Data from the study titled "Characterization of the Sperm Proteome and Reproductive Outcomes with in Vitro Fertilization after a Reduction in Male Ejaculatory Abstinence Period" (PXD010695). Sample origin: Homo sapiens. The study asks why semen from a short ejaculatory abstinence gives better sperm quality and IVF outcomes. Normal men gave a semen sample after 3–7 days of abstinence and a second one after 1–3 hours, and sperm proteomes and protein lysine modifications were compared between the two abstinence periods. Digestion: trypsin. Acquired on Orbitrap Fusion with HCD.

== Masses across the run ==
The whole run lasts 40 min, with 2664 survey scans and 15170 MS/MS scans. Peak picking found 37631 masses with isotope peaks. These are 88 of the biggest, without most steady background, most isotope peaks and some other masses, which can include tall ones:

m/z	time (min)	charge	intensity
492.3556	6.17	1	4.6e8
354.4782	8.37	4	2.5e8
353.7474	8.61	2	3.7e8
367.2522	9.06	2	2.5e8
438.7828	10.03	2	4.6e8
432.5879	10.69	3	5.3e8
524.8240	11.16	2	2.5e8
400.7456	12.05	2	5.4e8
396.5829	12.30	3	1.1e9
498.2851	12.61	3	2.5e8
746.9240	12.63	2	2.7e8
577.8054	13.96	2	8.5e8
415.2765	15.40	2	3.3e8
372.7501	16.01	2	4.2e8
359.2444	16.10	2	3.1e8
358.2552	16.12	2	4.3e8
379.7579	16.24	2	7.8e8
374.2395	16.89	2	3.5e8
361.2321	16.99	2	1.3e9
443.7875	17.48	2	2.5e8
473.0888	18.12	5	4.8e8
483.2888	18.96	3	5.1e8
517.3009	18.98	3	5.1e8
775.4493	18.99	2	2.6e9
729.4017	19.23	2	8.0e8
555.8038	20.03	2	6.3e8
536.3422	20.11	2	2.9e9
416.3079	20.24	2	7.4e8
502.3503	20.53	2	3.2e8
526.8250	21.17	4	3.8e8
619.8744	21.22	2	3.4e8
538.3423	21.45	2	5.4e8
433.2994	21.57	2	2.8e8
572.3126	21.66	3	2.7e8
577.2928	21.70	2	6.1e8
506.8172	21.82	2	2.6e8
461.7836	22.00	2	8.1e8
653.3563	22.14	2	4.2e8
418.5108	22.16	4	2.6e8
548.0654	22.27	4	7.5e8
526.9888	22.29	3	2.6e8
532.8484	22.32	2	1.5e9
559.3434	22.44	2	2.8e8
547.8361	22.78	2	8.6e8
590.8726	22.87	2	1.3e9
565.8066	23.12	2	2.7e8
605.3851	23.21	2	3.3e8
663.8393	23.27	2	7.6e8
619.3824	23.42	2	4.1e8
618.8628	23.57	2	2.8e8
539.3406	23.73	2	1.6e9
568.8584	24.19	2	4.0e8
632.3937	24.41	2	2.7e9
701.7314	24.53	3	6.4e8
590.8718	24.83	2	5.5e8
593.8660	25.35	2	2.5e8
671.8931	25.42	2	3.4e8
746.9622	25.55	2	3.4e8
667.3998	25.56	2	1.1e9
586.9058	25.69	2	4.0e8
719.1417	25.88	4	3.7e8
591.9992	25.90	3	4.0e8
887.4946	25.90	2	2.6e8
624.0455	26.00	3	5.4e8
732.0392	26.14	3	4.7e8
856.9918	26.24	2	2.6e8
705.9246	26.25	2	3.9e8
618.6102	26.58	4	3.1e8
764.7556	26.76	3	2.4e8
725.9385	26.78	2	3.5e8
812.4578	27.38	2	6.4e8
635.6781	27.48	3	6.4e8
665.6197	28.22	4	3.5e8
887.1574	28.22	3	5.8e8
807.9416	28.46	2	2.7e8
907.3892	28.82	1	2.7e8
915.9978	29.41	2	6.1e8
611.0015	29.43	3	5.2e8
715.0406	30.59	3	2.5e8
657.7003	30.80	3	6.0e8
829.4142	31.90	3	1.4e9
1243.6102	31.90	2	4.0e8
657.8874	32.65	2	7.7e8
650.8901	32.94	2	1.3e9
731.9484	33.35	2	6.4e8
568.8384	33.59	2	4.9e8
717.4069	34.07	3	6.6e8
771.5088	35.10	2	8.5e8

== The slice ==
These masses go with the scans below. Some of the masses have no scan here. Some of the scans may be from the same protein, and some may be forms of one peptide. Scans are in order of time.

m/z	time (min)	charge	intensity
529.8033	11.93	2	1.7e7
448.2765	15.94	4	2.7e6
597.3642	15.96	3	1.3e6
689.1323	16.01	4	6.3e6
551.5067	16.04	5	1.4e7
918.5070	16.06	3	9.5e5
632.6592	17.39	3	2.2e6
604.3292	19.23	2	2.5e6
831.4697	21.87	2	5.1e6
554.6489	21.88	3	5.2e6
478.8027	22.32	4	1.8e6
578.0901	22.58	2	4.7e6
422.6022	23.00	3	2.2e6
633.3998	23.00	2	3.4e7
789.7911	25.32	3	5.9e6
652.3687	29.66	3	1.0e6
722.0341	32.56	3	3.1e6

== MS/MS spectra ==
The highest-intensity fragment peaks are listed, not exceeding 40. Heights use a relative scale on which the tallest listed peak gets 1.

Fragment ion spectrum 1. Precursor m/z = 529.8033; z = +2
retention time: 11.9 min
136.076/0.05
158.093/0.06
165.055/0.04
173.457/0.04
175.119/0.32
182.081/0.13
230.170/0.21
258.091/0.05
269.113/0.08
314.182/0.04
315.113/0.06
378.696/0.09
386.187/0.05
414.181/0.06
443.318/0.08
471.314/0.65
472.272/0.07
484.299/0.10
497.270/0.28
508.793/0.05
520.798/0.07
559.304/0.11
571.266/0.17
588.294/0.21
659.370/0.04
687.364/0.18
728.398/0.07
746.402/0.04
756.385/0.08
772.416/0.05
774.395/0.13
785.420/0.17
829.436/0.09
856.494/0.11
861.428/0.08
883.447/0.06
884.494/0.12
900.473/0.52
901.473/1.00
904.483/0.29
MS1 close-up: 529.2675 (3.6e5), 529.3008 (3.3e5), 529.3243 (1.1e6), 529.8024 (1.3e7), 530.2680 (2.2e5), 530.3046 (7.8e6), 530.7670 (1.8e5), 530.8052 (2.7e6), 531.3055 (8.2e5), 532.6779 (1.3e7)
Proposed sequence: (ac)-AK(tmt)PC(cam)GVR
Confidence: 99%
From: Proteasome activator complex subunit 2 (PSME2, Q9UL46)
Peak annotations: 158.093 y1-17 | 175.119 y1 | 230.170 cleaved tag | 314.182 y3-17 | 315.113 internal PC(cam)G | 414.181 internal PC(cam)GV | 443.318 a2 | 471.314 b2 | 520.798 prec-18(2+) | 571.266 y5-17 | 588.294 y5 | 728.398 b4 | 785.420 b5 | 856.494 a6 | 884.494 b6

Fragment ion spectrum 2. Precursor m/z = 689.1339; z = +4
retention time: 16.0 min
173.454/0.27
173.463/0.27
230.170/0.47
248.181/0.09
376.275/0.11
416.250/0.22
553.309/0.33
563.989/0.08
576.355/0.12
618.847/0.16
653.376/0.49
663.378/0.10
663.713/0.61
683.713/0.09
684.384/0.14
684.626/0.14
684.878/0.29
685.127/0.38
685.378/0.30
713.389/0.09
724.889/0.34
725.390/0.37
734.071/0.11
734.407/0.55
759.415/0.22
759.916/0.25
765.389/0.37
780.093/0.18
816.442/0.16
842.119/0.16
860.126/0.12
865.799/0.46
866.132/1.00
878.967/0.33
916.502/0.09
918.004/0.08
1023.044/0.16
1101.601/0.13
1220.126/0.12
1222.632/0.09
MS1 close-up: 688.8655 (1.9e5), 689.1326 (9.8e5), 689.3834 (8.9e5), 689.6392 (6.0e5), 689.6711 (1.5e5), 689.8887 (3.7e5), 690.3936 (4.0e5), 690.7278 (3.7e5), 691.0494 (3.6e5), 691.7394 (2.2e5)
Proposed sequence: (tmt)-WHPDK(tmt)NPDNK(tmt)EEAEK(tmt)
Confidence: 99%
From: DnaJ homolog subfamily B member 8 (DNAJB8, Q8NHS0)
Peak annotations: 230.170 cleaved tag | 376.275 y1 | 416.250 b1 | 553.309 b2 | 576.355 y3 | 618.847 b6(2+) | 653.376 y7(2+) | 663.713 y11(3+) | 683.713 b11(3+) | 684.384 internal PDK(tmt)N | 684.626 prec-18(4+) | 684.878 prec-17(4+) | 685.127 prec-17(4+) iso1 | 685.378 prec-17(4+) iso2 | 724.889 b8(2+) | 725.390 b8(2+) iso1 | 734.407 y13(3+) | 759.415 y9(2+) | 759.916 y9(2+) iso1 | 765.389 b4 | 780.093 y14(3+) | 816.442 y10(2+)

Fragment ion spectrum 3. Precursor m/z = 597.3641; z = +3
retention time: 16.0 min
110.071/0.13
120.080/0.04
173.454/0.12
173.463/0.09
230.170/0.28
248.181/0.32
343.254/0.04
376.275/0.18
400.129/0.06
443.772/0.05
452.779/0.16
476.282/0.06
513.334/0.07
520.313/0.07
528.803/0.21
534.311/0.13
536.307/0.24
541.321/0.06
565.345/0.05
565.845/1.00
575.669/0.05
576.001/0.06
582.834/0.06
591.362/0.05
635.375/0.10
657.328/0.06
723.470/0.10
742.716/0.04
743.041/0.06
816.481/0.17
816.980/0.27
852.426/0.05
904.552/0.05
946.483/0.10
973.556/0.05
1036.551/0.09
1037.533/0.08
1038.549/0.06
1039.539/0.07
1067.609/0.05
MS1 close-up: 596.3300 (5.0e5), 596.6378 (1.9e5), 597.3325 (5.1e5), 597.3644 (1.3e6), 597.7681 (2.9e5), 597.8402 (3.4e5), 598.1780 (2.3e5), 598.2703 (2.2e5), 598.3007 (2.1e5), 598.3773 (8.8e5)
Proposed sequence: (tmt)-SK(tmt)TEYPLHK(tmt)
Confidence: 99%
From: Rabankyrin-5 (ANKFY1, Q9P2R3)
Peak annotations: 110.071 immonium H | 230.170 cleaved tag | 376.275 y1 | 443.772 y5(2+) | 452.779 b4(2+) | 513.334 y2 | 534.311 b5(2+) | 582.834 b6(2+) | 591.362 prec-18(3+) | 723.470 y4 | 904.552 b4 | 1067.609 b5

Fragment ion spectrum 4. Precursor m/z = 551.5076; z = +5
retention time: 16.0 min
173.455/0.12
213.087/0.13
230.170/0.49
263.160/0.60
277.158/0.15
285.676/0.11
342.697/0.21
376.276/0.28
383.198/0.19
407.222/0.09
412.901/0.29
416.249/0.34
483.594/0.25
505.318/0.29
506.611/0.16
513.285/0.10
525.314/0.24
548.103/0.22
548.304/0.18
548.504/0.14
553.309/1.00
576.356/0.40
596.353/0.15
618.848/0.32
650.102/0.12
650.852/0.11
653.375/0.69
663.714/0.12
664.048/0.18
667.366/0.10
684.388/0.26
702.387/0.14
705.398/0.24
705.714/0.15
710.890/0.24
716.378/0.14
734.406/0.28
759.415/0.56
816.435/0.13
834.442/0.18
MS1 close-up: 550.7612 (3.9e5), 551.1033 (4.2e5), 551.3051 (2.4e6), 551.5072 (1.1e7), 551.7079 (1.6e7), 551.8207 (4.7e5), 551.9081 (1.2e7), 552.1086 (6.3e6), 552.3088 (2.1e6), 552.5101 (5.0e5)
The same neutral mass as scan 2, in a different charge state and at about the same time. The peaks in common include that scan's b6(2+), y1, y3, y7(2+), y9(2+), y10(2+), y11(3+) and y13(3+).
Proposed sequence: (tmt)-WHPDK(tmt)NPDNK(tmt)EEAEK(tmt)
Confidence: 99%
From: DnaJ homolog subfamily B member 8 (DNAJB8, Q8NHS0)
Peak annotations: 213.087 internal PD | 230.170 cleaved tag | 277.158 b2(2+) | 376.276 y1 | 383.198 b4(2+) | 412.901 b6(3+) | 416.249 b1 | 483.594 b8(3+) | 505.318 y2 | 506.611 y9(3+) | 525.314 a2 | 548.103 prec-17(5+) | 548.304 prec-17(5+) iso1 | 548.504 prec-17(5+) iso2 | 553.309 b2 | 576.356 y3 | 596.353 y6(2+) | 618.848 b6(2+) | 653.375 y7(2+) | 663.714 y11(3+) | 664.048 y11(3+) iso1 | 684.388 internal PDK(tmt)N | 705.398 y4 | 710.890 y8(2+) | 716.378 b8-17(2+) | 734.406 y13(3+) | 759.415 y9(2+) | 816.435 y10(2+) | 834.442 y5

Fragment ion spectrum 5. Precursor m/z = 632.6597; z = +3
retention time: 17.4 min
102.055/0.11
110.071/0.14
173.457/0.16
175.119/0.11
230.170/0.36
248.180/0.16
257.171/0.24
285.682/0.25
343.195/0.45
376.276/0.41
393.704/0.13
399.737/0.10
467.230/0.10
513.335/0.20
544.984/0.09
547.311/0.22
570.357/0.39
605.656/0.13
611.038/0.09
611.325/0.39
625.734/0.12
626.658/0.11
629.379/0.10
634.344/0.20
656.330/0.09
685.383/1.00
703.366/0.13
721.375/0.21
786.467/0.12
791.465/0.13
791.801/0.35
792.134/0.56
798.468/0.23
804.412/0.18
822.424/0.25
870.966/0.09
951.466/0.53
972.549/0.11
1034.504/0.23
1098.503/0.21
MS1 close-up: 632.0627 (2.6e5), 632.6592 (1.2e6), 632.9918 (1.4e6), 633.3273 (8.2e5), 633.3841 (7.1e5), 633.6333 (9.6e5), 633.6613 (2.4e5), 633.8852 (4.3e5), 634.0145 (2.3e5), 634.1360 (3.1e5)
Proposed sequence: (tmt)-SVMSSTEM(ox)IN(deam)GHK(tmt)
Confidence: 99%
From: DnaJ homolog subfamily B member 8 (DNAJB8, Q8NHS0)
Peak annotations: 102.055 immonium E | 110.071 immonium H | 230.170 cleaved tag | 257.171 y2(2+) | 285.682 y3(2+) | 343.195 y4(2+) | 376.276 y1 | 399.737 y5(2+) | 513.335 y2 | 547.311 b3 | 570.357 y3 | 611.325 prec-64(3+) | 626.658 prec-18(3+) | 634.344 b4 | 685.383 y4 | 703.366 b5-18 | 721.375 b5 | 798.468 y5 | 804.412 b6-18 | 822.424 b6 | 951.466 b7 | 1034.504 b8-64 | 1098.503 b8

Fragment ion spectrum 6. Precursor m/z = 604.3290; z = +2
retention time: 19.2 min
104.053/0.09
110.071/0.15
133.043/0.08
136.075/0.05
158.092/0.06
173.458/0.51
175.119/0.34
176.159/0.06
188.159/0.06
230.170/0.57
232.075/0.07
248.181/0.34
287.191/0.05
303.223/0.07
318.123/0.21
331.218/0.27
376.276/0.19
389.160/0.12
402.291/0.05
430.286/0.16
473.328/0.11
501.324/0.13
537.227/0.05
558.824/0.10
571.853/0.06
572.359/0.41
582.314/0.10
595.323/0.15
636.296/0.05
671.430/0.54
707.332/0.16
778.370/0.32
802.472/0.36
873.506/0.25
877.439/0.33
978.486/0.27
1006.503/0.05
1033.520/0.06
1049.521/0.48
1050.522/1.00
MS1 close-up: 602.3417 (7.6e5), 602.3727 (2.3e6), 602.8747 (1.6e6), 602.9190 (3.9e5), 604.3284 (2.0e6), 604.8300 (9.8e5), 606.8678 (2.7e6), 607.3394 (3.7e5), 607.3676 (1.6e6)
Proposed sequence: (tmt)-TVAAVMAC(cam)R
Confidence: 99%
From: ER membrane protein complex subunit 1 (EMC1, Q8N766)
Peak annotations: 104.053 immonium M | 133.043 immonium C(cam) | 158.092 y1-17 | 175.119 y1 | 230.170 cleaved tag | 232.075 internal AC(cam) | 303.223 a1 | 318.123 y2-17 | 331.218 b1 | 389.160 y3-17 | 402.291 a2 | 430.286 b2 | 473.328 a3 | 501.324 b3 | 537.227 y4 | 572.359 b4 | 595.323 prec-18(2+) | 636.296 y5 | 671.430 b5 | 707.332 y6 | 778.370 y7 | 802.472 b6 | 873.506 b7 | 877.439 y8

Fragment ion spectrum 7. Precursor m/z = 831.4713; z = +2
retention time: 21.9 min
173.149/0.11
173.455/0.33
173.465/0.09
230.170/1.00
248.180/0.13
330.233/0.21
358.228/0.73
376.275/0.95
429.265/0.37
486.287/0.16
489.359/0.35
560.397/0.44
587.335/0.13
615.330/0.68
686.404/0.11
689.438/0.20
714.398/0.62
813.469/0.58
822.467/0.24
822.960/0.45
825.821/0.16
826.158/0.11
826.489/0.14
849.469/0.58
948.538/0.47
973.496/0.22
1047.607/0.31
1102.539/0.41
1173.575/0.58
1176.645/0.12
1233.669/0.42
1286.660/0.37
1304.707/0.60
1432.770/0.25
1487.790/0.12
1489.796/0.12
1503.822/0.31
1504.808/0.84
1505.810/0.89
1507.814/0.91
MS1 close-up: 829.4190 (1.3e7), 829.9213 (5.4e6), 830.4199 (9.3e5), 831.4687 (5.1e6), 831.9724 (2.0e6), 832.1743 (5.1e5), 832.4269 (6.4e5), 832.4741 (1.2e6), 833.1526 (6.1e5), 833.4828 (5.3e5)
Proposed sequence: (tmt)-QAGEVVC(cam)EAIK(tmt)
Confidence: 99%
From: Inositol monophosphatase 1 (IMPA1, P29218)
Peak annotations: 230.170 cleaved tag | 330.233 a1 | 358.228 b1 | 376.275 y1 | 429.265 b2 | 486.287 b3 | 489.359 y2 | 560.397 y3 | 587.335 a4 | 615.330 b4 | 686.404 a5 | 689.438 y4 | 714.398 b5 | 813.469 b6 | 822.467 prec-18(2+) | 822.960 prec-17(2+) | 849.469 y5 | 948.538 y6 | 973.496 b7 | 1047.607 y7 | 1102.539 b8 | 1173.575 b9 | 1176.645 y8 | 1233.669 y9 | 1286.660 b10 | 1304.707 y10

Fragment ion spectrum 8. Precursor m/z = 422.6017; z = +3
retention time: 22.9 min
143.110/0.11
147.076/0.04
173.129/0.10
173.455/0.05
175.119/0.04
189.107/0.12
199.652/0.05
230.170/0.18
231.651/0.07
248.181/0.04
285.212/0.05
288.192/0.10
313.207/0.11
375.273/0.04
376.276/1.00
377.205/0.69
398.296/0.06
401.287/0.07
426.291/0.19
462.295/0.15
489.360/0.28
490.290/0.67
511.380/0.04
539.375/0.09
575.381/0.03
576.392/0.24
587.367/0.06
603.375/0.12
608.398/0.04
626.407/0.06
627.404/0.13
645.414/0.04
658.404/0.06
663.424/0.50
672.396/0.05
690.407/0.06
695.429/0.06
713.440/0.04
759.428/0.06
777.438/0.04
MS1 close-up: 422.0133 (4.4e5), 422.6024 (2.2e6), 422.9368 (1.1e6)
Proposed sequence: (tmt)-M(ox)LISSIK(tmt)
Confidence: 99%
From: Inositol monophosphatase 1 (IMPA1, P29218)
Peak annotations: 230.170 cleaved tag | 376.276 y1 | 377.205 b1 | 426.291 b2-64 | 462.295 a2 | 489.360 y2 | 490.290 b2 | 539.375 b3-64 | 575.381 a3 | 576.392 y3 | 603.375 b3 | 626.407 b4-64 | 645.414 y4-18 | 663.424 y4 | 672.396 b4-18 | 690.407 b4 | 713.440 b5-64 | 759.428 b5-18 | 777.438 b5

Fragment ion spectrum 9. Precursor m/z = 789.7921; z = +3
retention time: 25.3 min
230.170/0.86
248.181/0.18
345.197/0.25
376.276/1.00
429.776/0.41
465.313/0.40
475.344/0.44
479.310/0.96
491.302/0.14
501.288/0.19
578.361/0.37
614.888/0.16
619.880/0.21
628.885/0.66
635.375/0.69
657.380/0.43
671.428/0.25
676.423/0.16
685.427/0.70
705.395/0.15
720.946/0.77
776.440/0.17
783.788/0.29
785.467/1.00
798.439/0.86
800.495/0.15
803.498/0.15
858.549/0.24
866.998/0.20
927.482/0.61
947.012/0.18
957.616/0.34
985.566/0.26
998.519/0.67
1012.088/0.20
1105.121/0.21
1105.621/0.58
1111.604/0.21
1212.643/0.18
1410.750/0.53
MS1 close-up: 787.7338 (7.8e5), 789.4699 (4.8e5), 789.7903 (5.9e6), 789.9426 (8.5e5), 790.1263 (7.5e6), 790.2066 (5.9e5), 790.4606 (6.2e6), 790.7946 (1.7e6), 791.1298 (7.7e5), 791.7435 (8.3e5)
Proposed sequence: (tmt)-DGVK(tmt)VPTTLAEYC(cam)VK(tmt)
Confidence: 99%
From: Ubiquitin-conjugating enzyme E2 R1 (CDC34, P49427)
Peak annotations: 230.170 cleaved tag | 345.197 b1 | 376.276 y1 | 429.776 b4(2+) | 475.344 y2 | 479.310 b5(2+) | 501.288 b3 | 578.361 b7(2+) | 619.880 b8-18(2+) | 628.885 b8(2+) | 635.375 y3 | 676.423 b9-18(2+) | 685.427 b9(2+) | 720.946 b10(2+) | 783.788 prec-18(3+) | 785.467 b11(2+) | 798.439 y4 | 858.549 b4 | 866.998 b12(2+) | 927.482 y5 | 947.012 b13(2+) | 957.616 b5 | 998.519 y6 | 1012.088 y14(2+) | 1111.604 y7 | 1212.643 y8 | 1410.750 y10

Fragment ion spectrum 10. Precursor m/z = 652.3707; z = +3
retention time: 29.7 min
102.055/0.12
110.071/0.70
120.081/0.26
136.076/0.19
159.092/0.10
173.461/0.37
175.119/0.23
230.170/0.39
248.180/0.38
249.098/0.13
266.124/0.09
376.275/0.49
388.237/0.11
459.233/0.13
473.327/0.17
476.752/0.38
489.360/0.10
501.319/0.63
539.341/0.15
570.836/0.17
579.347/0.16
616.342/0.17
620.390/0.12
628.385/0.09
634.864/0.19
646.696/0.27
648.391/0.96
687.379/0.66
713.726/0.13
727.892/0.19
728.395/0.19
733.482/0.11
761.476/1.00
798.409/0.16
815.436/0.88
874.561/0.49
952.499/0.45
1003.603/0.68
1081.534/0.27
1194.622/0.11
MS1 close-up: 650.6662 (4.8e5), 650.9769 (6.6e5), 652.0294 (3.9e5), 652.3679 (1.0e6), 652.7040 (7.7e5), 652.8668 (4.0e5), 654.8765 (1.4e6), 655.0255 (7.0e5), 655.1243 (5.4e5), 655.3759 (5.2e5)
Proposed sequence: (tmt)-SALFLLEHQADINVR
Confidence: 99%
From: Rabankyrin-5 (ANKFY1, Q9P2R3)
Peak annotations: 102.055 immonium E | 110.071 immonium H | 120.081 immonium F | 175.119 y1 | 230.170 cleaved tag | 266.124 internal HQ | 388.237 b2 | 473.327 a3 | 476.752 y8(2+) | 501.319 b3 | 570.836 b8(2+) | 616.342 y5 | 634.864 b9(2+) | 646.696 prec-17(3+) | 648.391 b4 | 687.379 y6 | 727.892 b11(2+) | 728.395 b11(2+) iso1 | 733.482 a5 | 761.476 b5 | 798.409 y7-17 | 815.436 y7 | 874.561 b6 | 952.499 y8 | 1003.603 b7 | 1081.534 y9 | 1194.622 y10

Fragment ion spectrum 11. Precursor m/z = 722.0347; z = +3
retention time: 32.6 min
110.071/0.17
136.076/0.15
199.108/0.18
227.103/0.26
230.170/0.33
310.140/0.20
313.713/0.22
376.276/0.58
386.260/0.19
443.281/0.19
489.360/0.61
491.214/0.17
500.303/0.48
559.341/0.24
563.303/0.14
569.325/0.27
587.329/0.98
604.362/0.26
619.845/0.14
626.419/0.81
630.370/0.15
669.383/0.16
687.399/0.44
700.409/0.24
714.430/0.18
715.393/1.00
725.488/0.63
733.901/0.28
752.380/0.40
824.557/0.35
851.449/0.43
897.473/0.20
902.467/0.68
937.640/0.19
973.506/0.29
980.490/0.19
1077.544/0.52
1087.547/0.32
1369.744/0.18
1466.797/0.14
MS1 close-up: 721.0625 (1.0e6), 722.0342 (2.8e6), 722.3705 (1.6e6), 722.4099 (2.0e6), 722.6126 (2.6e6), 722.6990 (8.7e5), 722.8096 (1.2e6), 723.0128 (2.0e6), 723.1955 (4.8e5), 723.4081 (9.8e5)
Proposed sequence: (tmt)-ELDLSDANPEVTMTMLR
Confidence: 99%
From: Rabankyrin-5 (ANKFY1, Q9P2R3)
Peak annotations: 230.170 cleaved tag | 587.329 b3 | 700.409 b4 | 752.380 y6 | 851.449 y7 | 902.467 b6 | 973.506 b7 | 980.490 y8 | 1077.544 y9 | 1087.547 b8

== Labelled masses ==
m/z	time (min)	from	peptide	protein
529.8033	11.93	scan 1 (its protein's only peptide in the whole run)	(ac)-AK(tmt)PC(cam)GVR	PSME2 (rests on one peptide)
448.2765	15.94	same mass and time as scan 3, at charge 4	(tmt)-SK(tmt)TEYPLHK(tmt)	ANKFY1
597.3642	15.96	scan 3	(tmt)-SK(tmt)TEYPLHK(tmt)	ANKFY1
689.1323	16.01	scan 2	(tmt)-WHPDK(tmt)NPDNK(tmt)EEAEK(tmt)	DNAJB8
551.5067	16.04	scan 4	(tmt)-WHPDK(tmt)NPDNK(tmt)EEAEK(tmt)	DNAJB8
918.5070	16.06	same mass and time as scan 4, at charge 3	(tmt)-WHPDK(tmt)NPDNK(tmt)EEAEK(tmt)	DNAJB8
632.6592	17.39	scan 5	(tmt)-SVMSSTEM(ox)IN(deam)GHK(tmt)	DNAJB8
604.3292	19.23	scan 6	(tmt)-TVAAVMAC(cam)R	EMC1
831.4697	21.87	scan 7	(tmt)-QAGEVVC(cam)EAIK(tmt)	IMPA1
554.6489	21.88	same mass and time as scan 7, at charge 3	(tmt)-QAGEVVC(cam)EAIK(tmt)	IMPA1
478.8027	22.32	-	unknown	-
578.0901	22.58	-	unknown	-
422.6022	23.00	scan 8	(tmt)-M(ox)LISSIK(tmt)	IMPA1
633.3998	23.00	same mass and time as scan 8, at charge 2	(tmt)-M(ox)LISSIK(tmt)	IMPA1
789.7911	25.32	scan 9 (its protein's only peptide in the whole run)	(tmt)-DGVK(tmt)VPTTLAEYC(cam)VK(tmt)	CDC34 (rests on one peptide)
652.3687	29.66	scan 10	(tmt)-SALFLLEHQADINVR	ANKFY1
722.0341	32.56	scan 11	(tmt)-ELDLSDANPEVTMTMLR	ANKFY1

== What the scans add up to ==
- Scans 2, 4 and 5: 2 peptides of DnaJ homolog subfamily B member 8 (DNAJB8, Q8NHS0). These scans cover residues 30-44 and 181-193 of its 232 residues.
- Scans 3, 10 and 11: 3 peptides of Rabankyrin-5 (ANKFY1, Q9P2R3). These scans cover residues 103-119, 216-224 and 637-651 of its 1169 residues.
- Scans 7 and 8: 2 peptides of Inositol monophosphatase 1 (IMPA1, P29218). These scans cover residues 18-28 and 53-59 of its 277 residues.